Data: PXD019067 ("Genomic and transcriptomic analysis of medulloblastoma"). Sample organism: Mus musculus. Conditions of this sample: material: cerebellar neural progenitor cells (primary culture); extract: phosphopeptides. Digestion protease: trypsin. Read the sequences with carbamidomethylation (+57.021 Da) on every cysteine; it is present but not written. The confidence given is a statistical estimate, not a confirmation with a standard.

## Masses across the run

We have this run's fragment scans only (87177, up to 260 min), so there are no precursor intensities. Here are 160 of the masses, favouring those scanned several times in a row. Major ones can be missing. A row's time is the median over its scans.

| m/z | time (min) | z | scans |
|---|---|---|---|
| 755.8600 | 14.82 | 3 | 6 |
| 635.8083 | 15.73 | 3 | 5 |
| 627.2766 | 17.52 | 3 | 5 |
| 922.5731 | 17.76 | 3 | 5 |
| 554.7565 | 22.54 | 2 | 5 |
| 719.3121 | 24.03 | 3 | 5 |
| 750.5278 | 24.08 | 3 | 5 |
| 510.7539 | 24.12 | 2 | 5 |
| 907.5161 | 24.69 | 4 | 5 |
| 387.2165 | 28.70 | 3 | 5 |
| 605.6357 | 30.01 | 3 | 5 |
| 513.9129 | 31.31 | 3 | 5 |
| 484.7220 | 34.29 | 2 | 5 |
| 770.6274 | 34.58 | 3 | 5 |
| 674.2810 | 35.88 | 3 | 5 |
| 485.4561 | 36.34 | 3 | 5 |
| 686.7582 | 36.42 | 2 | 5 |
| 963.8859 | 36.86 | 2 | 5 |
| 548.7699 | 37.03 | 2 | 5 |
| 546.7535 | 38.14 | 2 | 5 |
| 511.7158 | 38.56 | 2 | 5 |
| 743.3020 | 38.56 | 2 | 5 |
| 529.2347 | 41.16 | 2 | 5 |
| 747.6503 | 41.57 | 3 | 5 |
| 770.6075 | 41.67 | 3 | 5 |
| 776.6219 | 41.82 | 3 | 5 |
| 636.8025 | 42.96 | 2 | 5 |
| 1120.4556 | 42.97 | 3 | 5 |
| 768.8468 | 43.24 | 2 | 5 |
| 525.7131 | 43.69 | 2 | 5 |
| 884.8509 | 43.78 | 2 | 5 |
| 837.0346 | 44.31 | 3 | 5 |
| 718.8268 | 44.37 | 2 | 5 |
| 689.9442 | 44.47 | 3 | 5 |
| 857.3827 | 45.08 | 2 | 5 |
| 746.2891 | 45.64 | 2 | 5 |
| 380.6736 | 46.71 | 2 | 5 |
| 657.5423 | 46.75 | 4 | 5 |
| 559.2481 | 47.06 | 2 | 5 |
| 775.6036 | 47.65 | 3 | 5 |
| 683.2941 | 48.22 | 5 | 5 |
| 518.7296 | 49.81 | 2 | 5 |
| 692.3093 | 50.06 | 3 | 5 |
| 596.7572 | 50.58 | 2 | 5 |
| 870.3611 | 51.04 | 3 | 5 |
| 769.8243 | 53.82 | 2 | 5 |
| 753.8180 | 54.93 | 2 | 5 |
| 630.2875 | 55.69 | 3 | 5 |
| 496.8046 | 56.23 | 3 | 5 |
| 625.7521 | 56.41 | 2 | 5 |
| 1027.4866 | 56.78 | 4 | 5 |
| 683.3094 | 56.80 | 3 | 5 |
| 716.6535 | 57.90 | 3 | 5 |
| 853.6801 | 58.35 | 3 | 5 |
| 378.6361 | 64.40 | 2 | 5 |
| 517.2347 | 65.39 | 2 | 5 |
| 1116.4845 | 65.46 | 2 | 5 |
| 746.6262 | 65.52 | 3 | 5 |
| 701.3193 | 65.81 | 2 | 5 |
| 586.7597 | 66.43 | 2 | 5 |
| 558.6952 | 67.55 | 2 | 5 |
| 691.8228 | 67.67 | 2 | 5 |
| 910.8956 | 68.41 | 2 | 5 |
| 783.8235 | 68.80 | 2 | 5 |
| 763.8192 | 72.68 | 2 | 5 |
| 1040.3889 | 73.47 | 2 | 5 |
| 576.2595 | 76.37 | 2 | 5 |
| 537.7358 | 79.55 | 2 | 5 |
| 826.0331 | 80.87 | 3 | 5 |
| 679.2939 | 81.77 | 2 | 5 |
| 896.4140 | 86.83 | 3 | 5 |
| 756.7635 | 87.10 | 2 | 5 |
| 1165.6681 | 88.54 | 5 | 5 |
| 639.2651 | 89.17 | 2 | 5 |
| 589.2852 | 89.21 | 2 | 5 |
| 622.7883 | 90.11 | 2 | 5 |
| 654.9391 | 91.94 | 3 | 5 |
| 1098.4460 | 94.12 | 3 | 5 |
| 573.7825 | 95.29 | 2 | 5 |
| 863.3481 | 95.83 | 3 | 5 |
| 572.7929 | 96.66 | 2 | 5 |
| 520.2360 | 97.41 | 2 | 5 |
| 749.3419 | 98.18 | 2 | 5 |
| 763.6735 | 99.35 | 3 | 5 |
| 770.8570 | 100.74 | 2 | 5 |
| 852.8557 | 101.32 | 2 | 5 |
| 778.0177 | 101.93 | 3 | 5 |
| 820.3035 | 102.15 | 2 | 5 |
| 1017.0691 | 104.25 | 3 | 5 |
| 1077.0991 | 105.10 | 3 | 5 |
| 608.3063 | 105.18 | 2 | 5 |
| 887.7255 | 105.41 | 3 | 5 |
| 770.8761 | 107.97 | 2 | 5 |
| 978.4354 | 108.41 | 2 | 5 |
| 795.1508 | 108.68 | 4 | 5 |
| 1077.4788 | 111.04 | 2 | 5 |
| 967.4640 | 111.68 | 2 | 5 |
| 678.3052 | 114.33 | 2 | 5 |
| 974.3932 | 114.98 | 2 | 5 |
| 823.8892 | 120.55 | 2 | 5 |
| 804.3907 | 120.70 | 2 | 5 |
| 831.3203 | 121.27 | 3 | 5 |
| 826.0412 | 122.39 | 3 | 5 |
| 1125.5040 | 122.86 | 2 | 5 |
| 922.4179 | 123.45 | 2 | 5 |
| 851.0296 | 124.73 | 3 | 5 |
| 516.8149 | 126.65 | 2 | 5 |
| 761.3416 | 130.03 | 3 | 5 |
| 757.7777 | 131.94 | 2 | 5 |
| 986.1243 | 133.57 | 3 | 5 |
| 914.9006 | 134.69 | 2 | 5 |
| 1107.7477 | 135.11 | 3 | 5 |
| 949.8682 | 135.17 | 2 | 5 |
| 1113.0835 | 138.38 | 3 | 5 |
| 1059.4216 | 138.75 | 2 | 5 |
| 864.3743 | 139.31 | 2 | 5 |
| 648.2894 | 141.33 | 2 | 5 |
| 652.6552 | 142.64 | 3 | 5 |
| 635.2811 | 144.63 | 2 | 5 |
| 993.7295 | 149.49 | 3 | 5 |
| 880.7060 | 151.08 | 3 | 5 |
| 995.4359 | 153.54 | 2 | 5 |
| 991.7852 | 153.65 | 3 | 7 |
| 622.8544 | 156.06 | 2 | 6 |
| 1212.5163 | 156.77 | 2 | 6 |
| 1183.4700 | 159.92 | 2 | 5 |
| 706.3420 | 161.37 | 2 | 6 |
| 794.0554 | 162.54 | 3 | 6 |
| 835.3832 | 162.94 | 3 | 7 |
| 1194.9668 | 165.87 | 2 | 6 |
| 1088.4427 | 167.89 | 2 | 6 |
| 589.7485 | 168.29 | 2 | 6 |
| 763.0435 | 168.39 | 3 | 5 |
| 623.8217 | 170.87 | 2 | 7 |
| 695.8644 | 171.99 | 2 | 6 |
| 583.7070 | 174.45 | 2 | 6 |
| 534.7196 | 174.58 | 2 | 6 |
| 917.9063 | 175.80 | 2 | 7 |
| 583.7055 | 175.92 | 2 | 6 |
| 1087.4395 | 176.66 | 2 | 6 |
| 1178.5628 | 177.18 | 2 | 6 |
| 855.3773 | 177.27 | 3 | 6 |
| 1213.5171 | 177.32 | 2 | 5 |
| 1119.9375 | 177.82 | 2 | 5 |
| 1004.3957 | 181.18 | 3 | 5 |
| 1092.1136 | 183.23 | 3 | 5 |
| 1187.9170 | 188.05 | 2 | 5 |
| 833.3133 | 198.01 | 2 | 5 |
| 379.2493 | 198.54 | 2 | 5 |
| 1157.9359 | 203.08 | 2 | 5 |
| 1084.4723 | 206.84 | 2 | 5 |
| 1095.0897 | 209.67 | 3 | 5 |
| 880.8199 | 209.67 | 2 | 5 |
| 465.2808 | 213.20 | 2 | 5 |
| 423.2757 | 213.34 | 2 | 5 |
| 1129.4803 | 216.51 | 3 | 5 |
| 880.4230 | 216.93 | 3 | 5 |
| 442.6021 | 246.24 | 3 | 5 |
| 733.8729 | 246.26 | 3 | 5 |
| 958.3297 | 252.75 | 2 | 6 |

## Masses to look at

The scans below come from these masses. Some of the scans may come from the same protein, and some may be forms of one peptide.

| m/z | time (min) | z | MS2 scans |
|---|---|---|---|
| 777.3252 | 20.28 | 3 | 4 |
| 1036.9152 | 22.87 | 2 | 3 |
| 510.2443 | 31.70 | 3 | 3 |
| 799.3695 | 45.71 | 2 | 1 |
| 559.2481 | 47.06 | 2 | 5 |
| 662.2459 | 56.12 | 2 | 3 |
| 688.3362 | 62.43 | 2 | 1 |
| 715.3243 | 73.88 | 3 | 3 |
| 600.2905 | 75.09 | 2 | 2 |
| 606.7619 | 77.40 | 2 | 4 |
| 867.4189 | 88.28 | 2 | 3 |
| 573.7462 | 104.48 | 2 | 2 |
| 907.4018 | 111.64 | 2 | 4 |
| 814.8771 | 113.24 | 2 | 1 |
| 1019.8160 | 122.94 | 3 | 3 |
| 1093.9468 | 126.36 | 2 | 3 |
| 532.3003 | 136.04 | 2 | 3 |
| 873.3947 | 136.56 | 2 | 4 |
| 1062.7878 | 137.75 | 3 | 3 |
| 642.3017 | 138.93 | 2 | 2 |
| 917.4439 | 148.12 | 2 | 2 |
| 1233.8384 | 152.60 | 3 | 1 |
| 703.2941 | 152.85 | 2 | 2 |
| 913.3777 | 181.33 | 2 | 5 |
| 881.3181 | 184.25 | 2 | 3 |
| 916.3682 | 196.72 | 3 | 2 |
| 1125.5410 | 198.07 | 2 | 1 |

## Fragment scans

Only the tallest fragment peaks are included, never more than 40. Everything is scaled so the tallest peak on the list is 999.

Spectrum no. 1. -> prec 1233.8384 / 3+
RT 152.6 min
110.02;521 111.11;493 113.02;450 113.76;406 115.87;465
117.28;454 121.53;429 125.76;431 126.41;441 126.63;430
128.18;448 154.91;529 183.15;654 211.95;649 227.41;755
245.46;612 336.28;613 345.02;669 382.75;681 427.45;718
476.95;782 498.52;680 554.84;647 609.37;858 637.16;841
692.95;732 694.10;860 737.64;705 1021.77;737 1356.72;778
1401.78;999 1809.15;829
Peptide call: unidentified

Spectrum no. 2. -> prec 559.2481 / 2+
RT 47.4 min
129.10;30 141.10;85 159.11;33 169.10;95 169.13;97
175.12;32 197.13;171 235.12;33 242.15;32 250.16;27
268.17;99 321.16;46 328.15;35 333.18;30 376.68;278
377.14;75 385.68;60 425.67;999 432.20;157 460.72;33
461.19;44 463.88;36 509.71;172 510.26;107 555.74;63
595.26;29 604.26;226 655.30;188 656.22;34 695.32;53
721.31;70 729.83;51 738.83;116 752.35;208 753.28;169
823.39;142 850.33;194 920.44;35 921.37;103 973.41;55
Peptide call: VPAPPGS(ph)PCR
Estimated confidence: 0.99
Assignments: y1 (175.12) | y3 (432.20) | y5 (656.22) | y6 (753.28) | y6 2+ (377.14) | y7 (850.33) | y7 2+ (425.67) | y8 (921.37) | y8 2+ (461.19) | y9 2+ (509.71) | b2 (197.13) | b3 (268.17) | y6-H3PO4 (655.30) | y6-H3PO4 2+ (328.15) | y7-H3PO4 (752.35) | y7-H3PO4 2+ (376.68) | y8-H3PO4 (823.39) | y9-H3PO4 (920.44) | y9-H3PO4 2+ (460.72) | b3-H2O (250.16) | a2 (169.13) | precursor-H3PO4 2+ (510.26) | internal PA-CO (141.10) | internal PA (169.10)

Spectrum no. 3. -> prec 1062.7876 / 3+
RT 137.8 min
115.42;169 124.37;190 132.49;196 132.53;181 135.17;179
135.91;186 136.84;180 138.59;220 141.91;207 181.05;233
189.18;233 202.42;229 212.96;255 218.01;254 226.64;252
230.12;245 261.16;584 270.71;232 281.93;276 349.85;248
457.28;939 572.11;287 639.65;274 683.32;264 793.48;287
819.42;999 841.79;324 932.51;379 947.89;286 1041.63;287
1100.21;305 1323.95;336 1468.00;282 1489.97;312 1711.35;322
Peptide call: KPINYS(ph)QFEDSGNDSDDDFISSSTPVNK
Estimated confidence: 0.25
Alternatives: KPINYSQFEDS(ph)GNDSDDDFISSSTPVNK (prob. 0.15); KPINYSQFEDSGNDS(ph)DDDFISSSTPVNK (prob. 0.15)
Localization is not certain.
Assignments, assuming the first: y2 (261.16) | y4 (457.28) | y8 (819.42) | y9 (932.51) | b17-H3PO4 2+ (947.89)

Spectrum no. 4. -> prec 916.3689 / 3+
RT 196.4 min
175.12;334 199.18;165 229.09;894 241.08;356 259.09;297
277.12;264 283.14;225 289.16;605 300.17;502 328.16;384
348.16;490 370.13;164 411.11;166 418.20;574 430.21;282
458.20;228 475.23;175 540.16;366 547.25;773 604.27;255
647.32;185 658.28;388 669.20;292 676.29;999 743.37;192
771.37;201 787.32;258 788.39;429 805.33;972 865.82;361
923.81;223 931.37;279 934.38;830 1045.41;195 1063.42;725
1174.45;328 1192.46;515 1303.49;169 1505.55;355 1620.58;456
Peptide call: GGNVFEALIQDDS(ph)EEEEEEEENR
Estimated confidence: 0.99
Assignments: y1 (175.12) | y2 (289.16) | y3 (418.20) | y4 (547.25) | y5 (676.29) | y6 (805.33) | y7 (934.38) | y8 (1063.42) | y9 (1192.46) | y14 2+ (923.81) | b3 (229.09) | b4 (328.16) | b5 (475.23) | b6 (604.27) | b8 (788.39) | y6-H2O (787.32) | y8-H2O (1045.41) | y9-H2O (1174.45) | y10-H2O (1303.49) | y12-H3PO4 (1505.55) | y13-H3PO4 (1620.58) | y15-H3PO4 2+ (931.37) | b5-NH3 (458.20) | b7-NH3 (658.28) | b8-NH3 (771.37) | a4 (300.17) | internal EE-H2O (241.08) | internal EE (259.09) | internal FE (277.12) | internal FEA (348.16)

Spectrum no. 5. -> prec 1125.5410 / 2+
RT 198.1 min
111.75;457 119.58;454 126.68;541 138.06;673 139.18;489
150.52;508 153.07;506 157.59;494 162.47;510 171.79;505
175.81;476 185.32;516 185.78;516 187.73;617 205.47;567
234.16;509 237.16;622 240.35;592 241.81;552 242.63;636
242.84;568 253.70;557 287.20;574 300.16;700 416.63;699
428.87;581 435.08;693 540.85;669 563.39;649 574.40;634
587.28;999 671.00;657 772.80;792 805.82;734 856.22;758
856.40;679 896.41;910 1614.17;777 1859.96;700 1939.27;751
Peptide call: T(ph)PTVPDLPGVLPSPPDGPEER
Estimated confidence: 0.30
Alternatives: TPTVPDLPGVLPS(ph)PPDGPEER (prob. 0.20)
Localization is not certain.
Assignments, assuming the first: y5 (587.28) | y8 (896.41)

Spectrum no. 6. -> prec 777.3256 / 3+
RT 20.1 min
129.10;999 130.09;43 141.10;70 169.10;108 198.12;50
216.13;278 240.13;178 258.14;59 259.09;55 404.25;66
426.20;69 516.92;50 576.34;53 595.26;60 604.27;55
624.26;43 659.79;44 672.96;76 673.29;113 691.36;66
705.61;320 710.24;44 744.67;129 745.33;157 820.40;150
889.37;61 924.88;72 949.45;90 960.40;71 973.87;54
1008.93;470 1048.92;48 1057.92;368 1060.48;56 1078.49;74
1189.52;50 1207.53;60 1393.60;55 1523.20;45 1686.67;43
Peptide call: SKPAAADS(ph)EGEEEEEDTAKEK
Estimated confidence: 0.99
Assignments: y3 (404.25) | y5 (576.34) | y6 (691.36) | y7 (820.40) | y8 (949.45) | y9 (1078.49) | y10 (1207.53) | y10 2+ (604.27) | y12 (1393.60) | y17 2+ (973.87) | y19 2+ (1057.92) | y19 3+ (705.61) | b2 (216.13) | y1-H2O (129.10) | y1-NH3 (130.09) | y2-H2O (258.14) | y9-H2O (1060.48) | y10-H2O (1189.52) | y10-H2O 2+ (595.26) | y11-H2O 2+ (659.79) | y16-H3PO4 2+ (889.37) | y17-H3PO4 2+ (924.88) | y18-H3PO4 2+ (960.40) | y19-H3PO4 2+ (1008.93) | y19-H2O 2+ (1048.92) | b2-H2O (198.12) | precursor-H3PO4 3+ (744.67) | internal PA-CO (141.10) | internal PA (169.10) | internal PAA (240.13) | internal EE (259.09) | internal PAAAD (426.20)

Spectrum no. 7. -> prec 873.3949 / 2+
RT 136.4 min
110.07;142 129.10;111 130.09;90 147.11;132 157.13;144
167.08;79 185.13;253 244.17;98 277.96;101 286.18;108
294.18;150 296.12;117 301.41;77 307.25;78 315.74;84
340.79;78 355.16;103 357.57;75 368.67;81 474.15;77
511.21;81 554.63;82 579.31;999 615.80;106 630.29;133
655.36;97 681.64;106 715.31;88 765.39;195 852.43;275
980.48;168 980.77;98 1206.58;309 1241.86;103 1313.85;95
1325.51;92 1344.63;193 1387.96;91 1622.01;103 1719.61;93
Peptide call: LATSS(ph)PEQSWPSTFK
Estimated confidence: 0.85
Alternatives: LATS(ph)SPEQSWPSTFK (prob. 0.15)
Localization is not certain.
Assignments, assuming the first: y1 (147.11) | y2 (294.18) | y5 (579.31) | y6 (765.39) | y7 (852.43) | y8 (980.48) | y10 (1206.58) | b2 (185.13) | b3 (286.18) | y1-H2O (129.10) | y1-NH3 (130.09) | a2 (157.13) | internal PEQ (355.16)

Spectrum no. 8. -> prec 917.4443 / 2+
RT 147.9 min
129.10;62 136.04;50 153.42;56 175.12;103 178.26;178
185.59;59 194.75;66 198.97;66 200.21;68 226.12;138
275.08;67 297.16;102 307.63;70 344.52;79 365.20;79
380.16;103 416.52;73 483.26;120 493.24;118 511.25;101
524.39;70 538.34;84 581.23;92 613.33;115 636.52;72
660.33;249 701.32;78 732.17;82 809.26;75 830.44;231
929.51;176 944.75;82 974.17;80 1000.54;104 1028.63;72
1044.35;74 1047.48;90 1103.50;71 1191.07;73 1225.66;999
Peptide call: SGS(ph)PSLPQAVGLPSEATR
Estimated confidence: 0.55
Alternatives: S(ph)GSPSLPQAVGLPSEATR (prob. 0.15); SGSPS(ph)LPQAVGLPSEATR (prob. 0.15)
Localization is not certain.
Assignments, assuming the first: y1 (175.12) | y6 (660.33) | y8 (830.44) | y9 (929.51) | y10 (1000.54) | y12 (1225.66) | y12 2+ (613.33) | b6-H3PO4 (511.25) | internal PQ (226.12) | internal PQA (297.16)

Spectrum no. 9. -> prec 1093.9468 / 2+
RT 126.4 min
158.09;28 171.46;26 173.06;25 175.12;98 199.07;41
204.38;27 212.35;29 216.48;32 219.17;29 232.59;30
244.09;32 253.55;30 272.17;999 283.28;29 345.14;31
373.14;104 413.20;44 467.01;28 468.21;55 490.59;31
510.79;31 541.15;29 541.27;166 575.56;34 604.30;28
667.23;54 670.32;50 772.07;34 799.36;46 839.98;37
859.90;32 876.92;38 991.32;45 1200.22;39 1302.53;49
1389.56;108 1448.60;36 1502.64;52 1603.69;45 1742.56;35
Peptide call: SSS(ph)EITLSECDVEEPGDPR
Estimated confidence: 0.40
Alternatives: S(ph)SSEITLSECDVEEPGDPR (prob. 0.40); SS(ph)SEITLSECDVEEPGDPR (prob. 0.15)
Localization is not certain.
Assignments, assuming the first: y1 (175.12) | y2 (272.17) | y5 (541.27) | y6 (670.32) | y7 (799.36) | y11 (1302.53) | y12 (1389.56) | y13 (1502.64) | y14 (1603.69) | y1-NH3 (158.09) | b3-H3PO4 (244.09) | b4-H3PO4 (373.14) | b6-H2O (667.23) | internal GD (173.06)

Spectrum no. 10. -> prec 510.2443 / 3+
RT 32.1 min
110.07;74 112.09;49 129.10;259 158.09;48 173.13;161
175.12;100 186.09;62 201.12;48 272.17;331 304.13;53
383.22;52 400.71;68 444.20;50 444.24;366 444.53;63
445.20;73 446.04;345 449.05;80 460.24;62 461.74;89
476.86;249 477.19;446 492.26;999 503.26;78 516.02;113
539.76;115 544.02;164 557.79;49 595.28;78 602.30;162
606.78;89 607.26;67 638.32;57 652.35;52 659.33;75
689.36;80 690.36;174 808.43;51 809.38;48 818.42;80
Peptide call: LKDEHGLEPAS(ph)PR
Estimated confidence: 0.99
Assignments: y1 (175.12) | y2 (272.17) | y5 (607.26) | y5 2+ (304.13) | b8 2+ (461.74) | y1-NH3 (158.09) | y6-H3PO4 (638.32) | y8-H3PO4 (808.43) | y8-NH3 2+ (445.20) | y11-H3PO4 2+ (595.28) | y12-H3PO4 2+ (659.33) | Imm-H (110.07) | Imm-R-NH3 (112.09)

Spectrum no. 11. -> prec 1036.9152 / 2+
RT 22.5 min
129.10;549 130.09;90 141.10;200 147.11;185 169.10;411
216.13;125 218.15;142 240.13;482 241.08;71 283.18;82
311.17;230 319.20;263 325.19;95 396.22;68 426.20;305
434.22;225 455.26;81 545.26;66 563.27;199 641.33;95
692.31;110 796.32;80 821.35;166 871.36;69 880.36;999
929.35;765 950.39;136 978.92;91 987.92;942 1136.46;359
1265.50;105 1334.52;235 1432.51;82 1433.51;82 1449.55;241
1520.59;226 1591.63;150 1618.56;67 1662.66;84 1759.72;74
Relative to scan 6, this peptide measures about 257.14 Da lighter. The peaks in common include scan 6's b2. Moved by the same mass: scan 6's y3 to 147.11 (y1 here), y5 to 319.20 (y3 here), y6 to 434.22 (y4 here), y7 to 563.27 (y5 here), y8 to 692.31 (y6 here).
Peptide call: SKPAAADS(ph)EGEEEEEDTAK
Estimated confidence: 0.99
Assignments: y1 (147.11) | y2 (218.15) | y3 (319.20) | y4 (434.22) | y5 (563.27) | y6 (692.31) | y7 (821.35) | y8 (950.39) | y10 (1136.46) | y11 (1265.50) | y12 (1432.51) | y14 (1618.56) | y17 2+ (929.35) | b2 (216.13) | b5 (455.26) | b7 (641.33) | y1-H2O (129.10) | y1-NH3 (130.09) | y5-H2O (545.26) | y12-H3PO4 (1334.52) | y13-H3PO4 (1449.55) | y14-H3PO4 (1520.59) | y15-H3PO4 (1591.63) | y15-H3PO4 2+ (796.32) | y16-H3PO4 (1662.66) | y17-H3PO4 (1759.72) | y17-H3PO4 2+ (880.36) | precursor-H3PO4 2+ (987.92) | internal PA-CO (141.10) | internal PA (169.10) | internal PAA (240.13) | internal PAAA (311.17) | internal PAAAD (426.20) | y12 isotope (1433.51)

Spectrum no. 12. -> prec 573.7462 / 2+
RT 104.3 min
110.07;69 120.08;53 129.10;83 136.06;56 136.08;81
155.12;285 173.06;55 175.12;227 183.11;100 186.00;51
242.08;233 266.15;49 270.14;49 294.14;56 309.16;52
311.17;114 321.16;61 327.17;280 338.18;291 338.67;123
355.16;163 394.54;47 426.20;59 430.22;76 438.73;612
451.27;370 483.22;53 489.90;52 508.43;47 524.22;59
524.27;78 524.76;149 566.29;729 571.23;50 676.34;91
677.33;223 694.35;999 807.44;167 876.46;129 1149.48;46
Peptide call: GDS(ph)LQDLYR
Estimated confidence: 0.99
Assignments: y1 (175.12) | y2 (338.18) | y3 (451.27) | y4 (566.29) | y5 (694.35) | y6 (807.44) | b2 (173.06) | y2-NH3 (321.16) | y5-H2O (676.34) | y5-NH3 (677.33) | y5-H2O 2+ (338.67) | y7-H3PO4 (876.46) | y7-H3PO4 2+ (438.73) | b3-H3PO4 (242.08) | b4-H3PO4 (355.16) | b5-H3PO4 (483.22) | precursor-H3PO4 2+ (524.76) | Imm-Y (136.08)

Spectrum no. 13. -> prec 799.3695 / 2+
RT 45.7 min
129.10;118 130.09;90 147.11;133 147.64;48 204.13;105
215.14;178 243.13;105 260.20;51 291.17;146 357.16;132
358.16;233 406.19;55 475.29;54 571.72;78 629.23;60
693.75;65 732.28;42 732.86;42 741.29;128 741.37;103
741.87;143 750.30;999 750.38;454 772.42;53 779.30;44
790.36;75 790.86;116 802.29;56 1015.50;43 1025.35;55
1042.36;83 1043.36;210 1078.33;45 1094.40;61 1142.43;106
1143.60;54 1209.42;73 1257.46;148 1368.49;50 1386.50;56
Peptide call: CPVKQDS(ph)VESQLK
Estimated confidence: 0.90
Assignments: y1 (147.11) | y2 (260.20) | y4 (475.29) | b3 (357.16) | y1-H2O (129.10) | y1-NH3 (130.09) | y7-H3PO4 (772.42) | y9-H3PO4 (1015.50) | y10-H3PO4 (1143.60) | precursor-H3PO4 2+ (750.38) | precursor-H2O 2+ (790.36) | precursor-NH3 2+ (790.86)

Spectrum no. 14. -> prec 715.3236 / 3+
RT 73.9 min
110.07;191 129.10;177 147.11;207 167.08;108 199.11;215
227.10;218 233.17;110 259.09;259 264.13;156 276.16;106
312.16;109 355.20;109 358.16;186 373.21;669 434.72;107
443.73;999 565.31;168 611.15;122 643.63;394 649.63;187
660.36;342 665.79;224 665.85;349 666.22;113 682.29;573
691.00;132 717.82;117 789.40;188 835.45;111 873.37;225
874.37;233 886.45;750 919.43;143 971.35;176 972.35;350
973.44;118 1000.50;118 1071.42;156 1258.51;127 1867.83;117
Peptide call: ATS(ph)PPHLDGTSNPESTVPEK
Estimated confidence: 0.70
Alternatives: AT(ph)SPPHLDGTSNPESTVPEK (prob. 0.10); ATSPPHLDGT(ph)SNPESTVPEK (prob. 0.05)
Localization is not certain.
Assignments, assuming the first: y1 (147.11) | y2 (276.16) | y3 (373.21) | y6 (660.36) | y7 (789.40) | y8 (886.45) | y8 2+ (443.73) | y9 (1000.50) | b12 (1258.51) | y1-H2O (129.10) | y3-H2O (355.20) | y8-H2O 2+ (434.72) | internal PE-CO (199.11) | internal PE (227.10) | Imm-H (110.07)

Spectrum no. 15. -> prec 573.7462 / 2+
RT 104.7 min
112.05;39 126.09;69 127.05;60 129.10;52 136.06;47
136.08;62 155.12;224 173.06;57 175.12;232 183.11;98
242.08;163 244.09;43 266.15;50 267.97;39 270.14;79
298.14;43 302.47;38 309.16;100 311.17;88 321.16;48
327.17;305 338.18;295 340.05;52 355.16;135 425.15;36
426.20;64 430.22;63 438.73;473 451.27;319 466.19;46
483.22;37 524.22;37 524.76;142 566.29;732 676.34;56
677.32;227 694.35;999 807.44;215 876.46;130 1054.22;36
Same precursor as scan 12 and at about the same time. The peaks in common include that scan's b2, y1, y2, y3, y4, y5 and y6.
Peptide call: GDS(ph)LQDLYR
Estimated confidence: 0.99
Assignments: y1 (175.12) | y2 (338.18) | y3 (451.27) | y4 (566.29) | y5 (694.35) | y6 (807.44) | b2 (173.06) | b3 (340.05) | y2-NH3 (321.16) | y5-H2O (676.34) | y5-NH3 (677.32) | y7-H3PO4 (876.46) | y7-H3PO4 2+ (438.73) | b3-H3PO4 (242.08) | b4-H3PO4 (355.16) | b5-H3PO4 (483.22) | precursor-H3PO4 2+ (524.76) | internal QD (244.09) | Imm-Y (136.08)

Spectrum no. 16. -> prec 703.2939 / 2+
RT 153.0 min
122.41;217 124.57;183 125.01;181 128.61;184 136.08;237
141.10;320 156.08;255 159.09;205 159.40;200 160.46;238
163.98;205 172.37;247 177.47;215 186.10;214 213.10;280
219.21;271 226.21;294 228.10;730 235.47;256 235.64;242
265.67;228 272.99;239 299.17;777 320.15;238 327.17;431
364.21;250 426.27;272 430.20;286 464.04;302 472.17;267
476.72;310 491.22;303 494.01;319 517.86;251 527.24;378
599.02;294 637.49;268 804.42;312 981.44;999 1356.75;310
Peptide call: S(ph)ASVPDELGAWGH
Estimated confidence: 0.50
Alternatives: SAS(ph)VPDELGAWGH (prob. 0.40)
Localization is not certain.
Assignments, assuming the first: y1 (156.08) | y2 (213.10) | y5 (527.24) | y9 (981.44) | y9 2+ (491.22) | b3-H3PO4 (228.10) | b4-H3PO4 (327.17) | Imm-W (159.09)

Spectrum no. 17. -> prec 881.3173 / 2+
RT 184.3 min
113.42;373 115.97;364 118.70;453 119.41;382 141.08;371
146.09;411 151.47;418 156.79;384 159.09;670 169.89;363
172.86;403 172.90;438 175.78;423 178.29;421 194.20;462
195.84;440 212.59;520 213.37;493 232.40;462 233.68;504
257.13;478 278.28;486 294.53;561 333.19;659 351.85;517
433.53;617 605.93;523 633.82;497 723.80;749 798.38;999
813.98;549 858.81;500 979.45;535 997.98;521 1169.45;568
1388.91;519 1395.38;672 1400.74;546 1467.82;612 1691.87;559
Peptide call: GCS(ph)PSS(ph)LDGSSSFWK
Estimated confidence: 0.35
Alternatives: GCS(ph)PS(ph)SLDGSSSFWK (prob. 0.15); GCSPS(ph)S(ph)LDGSSSFWK (prob. 0.10)
Localization is not certain.
Assignments, assuming the first: y2 (333.19) | y7 (798.38) | y13-H3PO4 2+ (723.80) | Imm-W (159.09)

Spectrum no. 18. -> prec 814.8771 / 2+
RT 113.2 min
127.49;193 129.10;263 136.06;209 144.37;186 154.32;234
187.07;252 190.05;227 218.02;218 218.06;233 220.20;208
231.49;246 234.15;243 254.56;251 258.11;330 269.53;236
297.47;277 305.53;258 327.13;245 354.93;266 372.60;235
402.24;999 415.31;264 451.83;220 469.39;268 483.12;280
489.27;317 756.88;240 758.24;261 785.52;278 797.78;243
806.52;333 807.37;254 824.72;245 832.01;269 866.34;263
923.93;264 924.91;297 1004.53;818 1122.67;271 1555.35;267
Peptide call: ADAS(ph)SLTVDVTSPASK
Estimated confidence: 0.65
Alternatives: ADASS(ph)LTVDVTSPASK (prob. 0.20)
Localization is not certain.
Assignments, assuming the first: y2 (234.15) | y4 (402.24) | y5 (489.27) | y10 (1004.53) | b2 (187.07) | b3 (258.11) | y1-H2O (129.10) | b4-H3PO4 (327.13)

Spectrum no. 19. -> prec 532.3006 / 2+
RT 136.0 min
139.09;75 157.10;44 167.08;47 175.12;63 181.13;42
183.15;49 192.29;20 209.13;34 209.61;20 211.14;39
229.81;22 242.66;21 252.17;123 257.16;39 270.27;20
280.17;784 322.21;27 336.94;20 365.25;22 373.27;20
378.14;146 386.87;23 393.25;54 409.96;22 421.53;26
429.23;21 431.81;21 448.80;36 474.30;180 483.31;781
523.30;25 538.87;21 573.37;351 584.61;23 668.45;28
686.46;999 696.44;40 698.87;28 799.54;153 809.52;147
Peptide call: S(ph)PILVTVVR
Estimated confidence: 0.99
Assignments: y1 (175.12) | y4 (474.30) | y5 (573.37) | y6 (686.46) | y7 (799.54) | y8 2+ (448.80) | b3 (378.14) | y2-NH3 (257.16) | y6-H2O (668.45) | b2-H3PO4 (167.08) | b3-H3PO4 (280.17) | b4-H3PO4 (393.25) | precursor-H3PO4 2+ (483.31) | precursor-H2O 2+ (523.30) | internal PI-CO (183.15) | internal PI (211.14)

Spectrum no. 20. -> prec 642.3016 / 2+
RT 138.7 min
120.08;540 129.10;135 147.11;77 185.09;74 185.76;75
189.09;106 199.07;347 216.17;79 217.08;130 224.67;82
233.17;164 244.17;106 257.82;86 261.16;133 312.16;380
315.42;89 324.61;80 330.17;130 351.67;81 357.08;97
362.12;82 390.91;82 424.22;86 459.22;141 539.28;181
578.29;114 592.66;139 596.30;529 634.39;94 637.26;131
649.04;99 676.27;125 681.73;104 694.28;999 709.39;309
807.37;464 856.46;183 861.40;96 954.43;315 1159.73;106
Peptide call: ESLFLGPES(ph)PK
Estimated confidence: 0.99
Assignments: y1 (147.11) | y2 (244.17) | y5 (637.26) | y6 (694.28) | y7 (807.37) | y8 (954.43) | b2 (217.08) | b3 (330.17) | y1-H2O (129.10) | y5-H3PO4 (539.28) | y6-H3PO4 (596.30) | y6-H2O (676.27) | y7-H3PO4 (709.39) | y8-H3PO4 (856.46) | b2-H2O (199.07) | b3-H2O (312.16) | b4-H2O (459.22) | a2 (189.09) | internal LF-CO (233.17) | internal LF (261.16) | Imm-F (120.08)

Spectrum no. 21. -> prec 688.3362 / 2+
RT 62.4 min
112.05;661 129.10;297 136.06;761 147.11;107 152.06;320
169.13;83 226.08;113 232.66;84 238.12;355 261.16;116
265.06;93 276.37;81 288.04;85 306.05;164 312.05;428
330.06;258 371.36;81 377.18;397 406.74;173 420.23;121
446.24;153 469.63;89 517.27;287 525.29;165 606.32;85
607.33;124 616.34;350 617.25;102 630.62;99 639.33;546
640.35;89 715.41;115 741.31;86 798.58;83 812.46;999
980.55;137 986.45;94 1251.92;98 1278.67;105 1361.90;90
Peptide call: EVS(ph)PAPVVAGQNK
Estimated confidence: 0.99
Assignments: y1 (147.11) | y2 (261.16) | y4 (446.24) | y5 (517.27) | y6 (616.34) | y7 (715.41) | y8 (812.46) | y8 2+ (406.74) | y10 (980.55) | y1-H2O (129.10) | y11-H3PO4 2+ (525.29)

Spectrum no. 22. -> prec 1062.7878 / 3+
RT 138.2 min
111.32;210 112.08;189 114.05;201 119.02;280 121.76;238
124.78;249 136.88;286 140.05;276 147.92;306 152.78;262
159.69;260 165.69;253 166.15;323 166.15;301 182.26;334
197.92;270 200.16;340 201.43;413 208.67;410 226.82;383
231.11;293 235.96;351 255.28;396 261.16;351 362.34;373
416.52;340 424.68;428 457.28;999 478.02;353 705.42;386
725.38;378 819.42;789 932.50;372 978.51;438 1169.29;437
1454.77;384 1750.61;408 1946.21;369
Peptide call: KPINYSQFEDS(ph)GNDSDDDFISSSTPVNK
Estimated confidence: 0.30
Alternatives: KPINYSQFEDSGNDS(ph)DDDFISSSTPVNK (prob. 0.20)
Localization is not certain.
Assignments, assuming the first: y2 (261.16) | y4 (457.28) | y8 (819.42) | y9 (932.50) | b8 (978.51)

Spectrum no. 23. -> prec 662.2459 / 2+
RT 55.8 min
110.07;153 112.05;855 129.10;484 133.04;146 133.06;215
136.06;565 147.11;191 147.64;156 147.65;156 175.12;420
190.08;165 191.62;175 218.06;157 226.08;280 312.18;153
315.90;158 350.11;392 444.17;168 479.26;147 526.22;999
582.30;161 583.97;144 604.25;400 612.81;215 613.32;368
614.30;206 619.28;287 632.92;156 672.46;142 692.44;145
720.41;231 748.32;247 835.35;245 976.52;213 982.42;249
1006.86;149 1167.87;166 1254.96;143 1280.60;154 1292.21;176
Peptide call: SSS(ph)FSEFCHR
Estimated confidence: 0.75
Alternatives: S(ph)SSFSEFCHR (prob. 0.15); SS(ph)SFSEFCHR (prob. 0.05)
Localization is not certain.
Assignments, assuming the first: y1 (175.12) | y2 (312.18) | y4 (619.28) | y5 (748.32) | y6 (835.35) | y7 (982.42) | y8-H3PO4 2+ (526.22) | Imm-H (110.07) | Imm-C(cam) (133.04)

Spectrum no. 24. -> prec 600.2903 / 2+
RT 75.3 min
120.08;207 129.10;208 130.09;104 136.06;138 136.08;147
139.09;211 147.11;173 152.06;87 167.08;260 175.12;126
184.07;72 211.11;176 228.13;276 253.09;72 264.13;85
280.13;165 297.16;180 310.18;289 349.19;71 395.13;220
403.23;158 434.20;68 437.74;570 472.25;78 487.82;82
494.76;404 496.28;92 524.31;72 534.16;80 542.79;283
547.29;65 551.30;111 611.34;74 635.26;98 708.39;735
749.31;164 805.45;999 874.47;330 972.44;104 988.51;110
Peptide call: LNS(ph)PPSTIYK
Estimated confidence: 0.99
Assignments: y1 (147.11) | y2 (310.18) | y4 (524.31) | y5 (611.34) | y6 (708.39) | y7 (805.45) | y7 2+ (403.23) | y8 (972.44) | b2 (228.13) | b3 (395.13) | y1-H2O (129.10) | y1-NH3 (130.09) | y8-H3PO4 (874.47) | y8-H3PO4 2+ (437.74) | y9-H3PO4 (988.51) | y9-H3PO4 2+ (494.76) | b2-NH3 (211.11) | b3-H3PO4 (297.16) | precursor-H3PO4 2+ (551.30) | internal PPSTI (496.28) | Imm-Y (136.08)

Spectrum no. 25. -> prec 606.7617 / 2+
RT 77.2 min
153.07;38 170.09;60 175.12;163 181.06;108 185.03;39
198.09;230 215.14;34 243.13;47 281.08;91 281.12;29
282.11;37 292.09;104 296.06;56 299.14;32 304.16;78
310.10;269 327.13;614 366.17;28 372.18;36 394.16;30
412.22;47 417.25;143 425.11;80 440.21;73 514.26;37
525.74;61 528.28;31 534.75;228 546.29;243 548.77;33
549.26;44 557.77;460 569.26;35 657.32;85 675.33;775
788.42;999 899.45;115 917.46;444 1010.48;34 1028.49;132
Peptide call: S(ph)QEIEELER
Estimated confidence: 0.99
Assignments: y1 (175.12) | y2 (304.16) | y3 (417.25) | y4 (546.29) | y5 (675.33) | y6 (788.42) | y7 (917.46) | b2 (296.06) | b3 (425.11) | y4-H2O (528.28) | y5-H2O (657.32) | y7-H2O (899.45) | y8-NH3 (1028.49) | y8-H2O 2+ (514.26) | b2-H3PO4 (198.09) | b3-H3PO4 (327.13) | b4-H3PO4 (440.21) | b5-H3PO4 (569.26) | precursor-H3PO4 2+ (557.77) | internal EI-CO (215.14) | internal EI (243.13) | internal EIE (372.18)

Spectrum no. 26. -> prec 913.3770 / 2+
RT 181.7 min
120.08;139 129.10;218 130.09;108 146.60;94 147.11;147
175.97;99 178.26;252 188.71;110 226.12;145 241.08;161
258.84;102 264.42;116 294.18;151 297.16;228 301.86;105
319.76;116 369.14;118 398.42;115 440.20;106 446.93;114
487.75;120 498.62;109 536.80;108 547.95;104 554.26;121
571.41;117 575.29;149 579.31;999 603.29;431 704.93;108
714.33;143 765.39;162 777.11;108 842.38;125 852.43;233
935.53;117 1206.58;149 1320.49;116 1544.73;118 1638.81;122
Against scan 7, this peptide measures about 79.96 Da heavier. Recurring here: scan 7's y1, y2, y5, y6, y7 and y10.
Peptide call: LATS(ph)S(ph)PEQSWPSTFK
Estimated confidence: 0.65
Alternatives: LAT(ph)SS(ph)PEQSWPSTFK (prob. 0.20); LAT(ph)S(ph)SPEQSWPSTFK (prob. 0.05)
Localization is not certain.
Assignments, assuming the first: y1 (147.11) | y2 (294.18) | y5 (579.31) | y6 (765.39) | y7 (852.43) | y10 (1206.58) | y1-H2O (129.10) | y1-NH3 (130.09) | Imm-F (120.08)

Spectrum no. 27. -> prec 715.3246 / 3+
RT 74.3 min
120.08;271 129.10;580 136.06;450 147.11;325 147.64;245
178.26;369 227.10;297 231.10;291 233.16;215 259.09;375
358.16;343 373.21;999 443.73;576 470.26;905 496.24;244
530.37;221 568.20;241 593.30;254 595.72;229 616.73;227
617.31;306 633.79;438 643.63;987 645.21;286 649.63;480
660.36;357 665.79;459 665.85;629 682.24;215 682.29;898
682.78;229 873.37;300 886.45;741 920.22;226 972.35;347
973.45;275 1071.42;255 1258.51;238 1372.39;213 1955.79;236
Peptide call: ATS(ph)PPHLDGTSNPESTVPEK
Estimated confidence: 0.45
Alternatives: AT(ph)SPPHLDGTSNPESTVPEK (prob. 0.10)
Localization is not certain.
Assignments, assuming the first: y1 (147.11) | y3 (373.21) | y6 (660.36) | y8 (886.45) | y8 2+ (443.73) | b12 (1258.51) | y1-H2O (129.10) | internal PPHLDG (617.31)

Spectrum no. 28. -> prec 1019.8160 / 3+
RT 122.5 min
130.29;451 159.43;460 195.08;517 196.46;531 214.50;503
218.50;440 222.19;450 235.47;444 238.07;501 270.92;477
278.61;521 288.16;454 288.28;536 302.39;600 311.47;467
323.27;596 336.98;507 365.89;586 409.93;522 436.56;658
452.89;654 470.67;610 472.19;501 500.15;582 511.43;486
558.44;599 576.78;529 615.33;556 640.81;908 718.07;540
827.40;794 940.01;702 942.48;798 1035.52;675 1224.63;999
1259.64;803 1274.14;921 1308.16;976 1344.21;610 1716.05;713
Peptide call: SSGNPS(ph)PPALGEGPRPVPPPCVPSGGGAPER
Estimated confidence: 0.40
Alternatives: S(ph)SGNPSPPALGEGPRPVPPPCVPSGGGAPER (prob. 0.15); SS(ph)GNPSPPALGEGPRPVPPPCVPSGGGAPER (prob. 0.05)
Localization is not certain.
Assignments, assuming the first: y9 (827.40) | y13 2+ (640.81) | y19 2+ (942.48) | y21 2+ (1035.52) | y25 2+ (1224.63)

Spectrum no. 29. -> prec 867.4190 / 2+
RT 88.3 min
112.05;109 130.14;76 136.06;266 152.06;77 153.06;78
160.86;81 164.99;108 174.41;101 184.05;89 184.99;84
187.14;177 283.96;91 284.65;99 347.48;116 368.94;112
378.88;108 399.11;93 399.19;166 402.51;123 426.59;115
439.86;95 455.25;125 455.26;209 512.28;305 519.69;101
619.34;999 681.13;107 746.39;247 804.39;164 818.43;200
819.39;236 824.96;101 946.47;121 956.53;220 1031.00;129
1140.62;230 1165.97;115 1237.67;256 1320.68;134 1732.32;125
Peptide call: T(ph)LSDPPSPLPHGPPNK
Estimated confidence: 0.75
Alternatives: TLS(ph)DPPSPLPHGPPNK (prob. 0.15)
Localization is not certain.
Assignments, assuming the first: y4 (455.26) | y5 (512.28) | y7 (746.39) | y9 (956.53) | y11 (1140.62) | y12 (1237.67) | y12 2+ (619.34) | b4-H3PO4 (399.19) | precursor-H3PO4 2+ (818.43)

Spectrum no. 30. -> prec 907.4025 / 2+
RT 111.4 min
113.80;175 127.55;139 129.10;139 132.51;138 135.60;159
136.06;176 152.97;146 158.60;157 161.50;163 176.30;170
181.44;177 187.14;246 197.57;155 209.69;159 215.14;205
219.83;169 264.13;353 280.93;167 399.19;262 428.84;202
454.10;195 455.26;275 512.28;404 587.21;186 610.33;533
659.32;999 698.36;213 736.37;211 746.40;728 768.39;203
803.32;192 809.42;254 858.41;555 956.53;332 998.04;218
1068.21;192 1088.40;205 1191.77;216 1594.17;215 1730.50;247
Peptide call: TLS(ph)DPPS(ph)PLPHGPPNK
Estimated confidence: 0.85
Alternatives: T(ph)LSDPPS(ph)PLPHGPPNK (prob. 0.05)
Localization is not certain.
Assignments, assuming the first: y4 (455.26) | y5 (512.28) | y7 (746.40) | y9 (956.53) | y12 2+ (659.32) | b2 (215.14) | y1-H2O (129.10) | y12-H3PO4 2+ (610.33) | b4-H3PO4 (399.19) | a2 (187.14) | precursor-H3PO4 2+ (858.41)

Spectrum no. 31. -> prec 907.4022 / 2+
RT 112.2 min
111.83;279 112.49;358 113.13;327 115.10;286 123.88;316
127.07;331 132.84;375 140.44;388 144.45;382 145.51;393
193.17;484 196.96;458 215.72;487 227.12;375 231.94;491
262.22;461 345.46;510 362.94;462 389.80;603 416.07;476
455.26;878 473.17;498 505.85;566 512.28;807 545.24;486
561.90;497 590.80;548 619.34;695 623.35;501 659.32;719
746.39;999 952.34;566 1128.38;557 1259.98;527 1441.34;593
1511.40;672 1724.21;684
The same precursor as scan 30. A modification may sit on another residue here, which would move the fragments between the two sites. The peaks in common include scan 30's y4, y5 and y7.
Peptide call: T(ph)LS(ph)DPPSPLPHGPPNK
Estimated confidence: 0.80
Alternatives: T(ph)LSDPPS(ph)PLPHGPPNK (prob. 0.05)
Localization is not certain.
Assignments, assuming the first: y4 (455.26) | y5 (512.28) | y7 (746.39) | y12 2+ (619.34)

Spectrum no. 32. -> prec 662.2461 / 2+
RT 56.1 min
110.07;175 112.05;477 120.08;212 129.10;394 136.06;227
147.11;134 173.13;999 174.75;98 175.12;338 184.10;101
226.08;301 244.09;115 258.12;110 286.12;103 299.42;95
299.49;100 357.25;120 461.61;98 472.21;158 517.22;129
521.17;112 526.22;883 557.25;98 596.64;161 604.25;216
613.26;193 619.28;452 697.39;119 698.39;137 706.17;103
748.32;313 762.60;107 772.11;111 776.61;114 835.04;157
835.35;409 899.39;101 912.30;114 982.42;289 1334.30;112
Peptide call: SSS(ph)FSEFCHR
Estimated confidence: 0.80
Alternatives: S(ph)SSFSEFCHR (prob. 0.10); SS(ph)SFSEFCHR (prob. 0.05)
Localization is not certain.
Assignments, assuming the first: y1 (175.12) | y3 (472.21) | y4 (619.28) | y5 (748.32) | y6 (835.35) | y7 (982.42) | y8-H3PO4 2+ (526.22) | b3-H3PO4 (244.09) | precursor-H3PO4 2+ (613.26) | Imm-H (110.07) | Imm-F (120.08)

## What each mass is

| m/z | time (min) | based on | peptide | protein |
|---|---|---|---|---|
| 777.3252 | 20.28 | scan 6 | SKPAAADS(ph)EGEEEEEDTAKEK | Abcf1 |
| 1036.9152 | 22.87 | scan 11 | SKPAAADS(ph)EGEEEEEDTAK | Abcf1 |
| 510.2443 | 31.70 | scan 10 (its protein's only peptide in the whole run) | LKDEHGLEPAS(ph)PR | Chd2 (rests on one peptide) |
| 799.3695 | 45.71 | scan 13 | CPVKQDS(ph)VESQLK | Eeig2 |
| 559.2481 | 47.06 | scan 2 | VPAPPGS(ph)PCR | Pml |
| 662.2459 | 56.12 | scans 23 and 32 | SSS(ph)FSEFCHR (site uncertain) | Eeig2 |
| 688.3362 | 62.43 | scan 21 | EVS(ph)PAPVVAGQNK | Sipa1l3 |
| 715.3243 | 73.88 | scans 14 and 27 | ATS(ph)PPHLDGTSNPESTVPEK (site uncertain) | Pml |
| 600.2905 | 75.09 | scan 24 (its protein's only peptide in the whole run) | LNS(ph)PPSTIYK | Fndc3b (rests on one peptide) |
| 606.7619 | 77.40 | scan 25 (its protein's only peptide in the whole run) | S(ph)QEIEELER | Ctif (rests on one peptide) |
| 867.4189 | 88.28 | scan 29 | T(ph)LSDPPSPLPHGPPNK (site uncertain) | Asap1 |
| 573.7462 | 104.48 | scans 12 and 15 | GDS(ph)LQDLYR | Cnksr2 |
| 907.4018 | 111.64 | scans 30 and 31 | TLS(ph)DPPS(ph)PLPHGPPNK (site uncertain) | Asap1 |
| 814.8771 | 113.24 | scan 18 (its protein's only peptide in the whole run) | ADAS(ph)SLTVDVTSPASK (site uncertain) | Gorasp2 (rests on one peptide) |
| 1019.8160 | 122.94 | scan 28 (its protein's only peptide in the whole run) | SSGNPS(ph)PPALGEGPRPVPPPCVPSGGGAPER (only a guess) | Ttc9, if the peptide is right (rests on one peptide) |
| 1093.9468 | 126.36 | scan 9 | SSS(ph)EITLSECDVEEPGDPR (site uncertain) | Sipa1l3 |
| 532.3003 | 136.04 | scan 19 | S(ph)PILVTVVR | Tasor2 |
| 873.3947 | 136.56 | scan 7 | LATSS(ph)PEQSWPSTFK (site uncertain) | Pml |
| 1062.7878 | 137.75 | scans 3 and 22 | KPINYSQFEDS(ph)GNDSDDDFISSSTPVNK (only a guess) | Rad51ap1, if the peptide is right |
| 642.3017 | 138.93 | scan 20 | ESLFLGPES(ph)PK | Tasor2 |
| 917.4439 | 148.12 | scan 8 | SGS(ph)PSLPQAVGLPSEATR (site uncertain) | Rad51ap1 |
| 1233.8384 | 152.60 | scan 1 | unknown | - |
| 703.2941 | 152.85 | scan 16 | S(ph)ASVPDELGAWGH (site uncertain) | Eeig2 |
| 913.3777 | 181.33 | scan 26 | LATS(ph)S(ph)PEQSWPSTFK (site uncertain) | Pml |
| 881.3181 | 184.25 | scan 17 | GCS(ph)PSS(ph)LDGSSSFWK (only a guess) | Tasor2, if the peptide is right |
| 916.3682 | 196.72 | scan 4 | GGNVFEALIQDDS(ph)EEEEEEEENR | Abcf1 |
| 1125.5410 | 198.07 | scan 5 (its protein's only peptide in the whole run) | T(ph)PTVPDLPGVLPSPPDGPEER (only a guess) | Mtss1, if the peptide is right (rests on one peptide) |

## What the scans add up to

- Scans 2, 7, 14 and 26: 3 peptides of Protein PML (Pml, Q60953). These scans cover residues 11-20 and 511-545 of its 885 residues. Scan 27 may belong here too.
- Scans 4, 6 and 11: 3 peptides of ATP-binding cassette sub-family F member 1 (Abcf1, Q6P542). These scans cover residues 126-148 and 187-207 of its 837 residues.
- Scans 9 and 21: 2 peptides of Signal-induced proliferation-associated 1-like protein 3 (Sipa1l3, G3X9J0). These scans cover residues 164-182 and 1356-1368 of its 1776 residues.
- Scans 13, 16, 23 and 32: 3 peptides of EEIG family member 2 (Eeig2, Q8BQS4). These scans cover residues 160-172, 195-204 and 261-273 of its 339 residues.
- Scans 19 and 20: 2 peptides of Protein TASOR 2 (Tasor2, Q5DTT3). These scans cover residues 1422-1432 and 1990-1998 of its 2382 residues. Scan 17 may belong here too.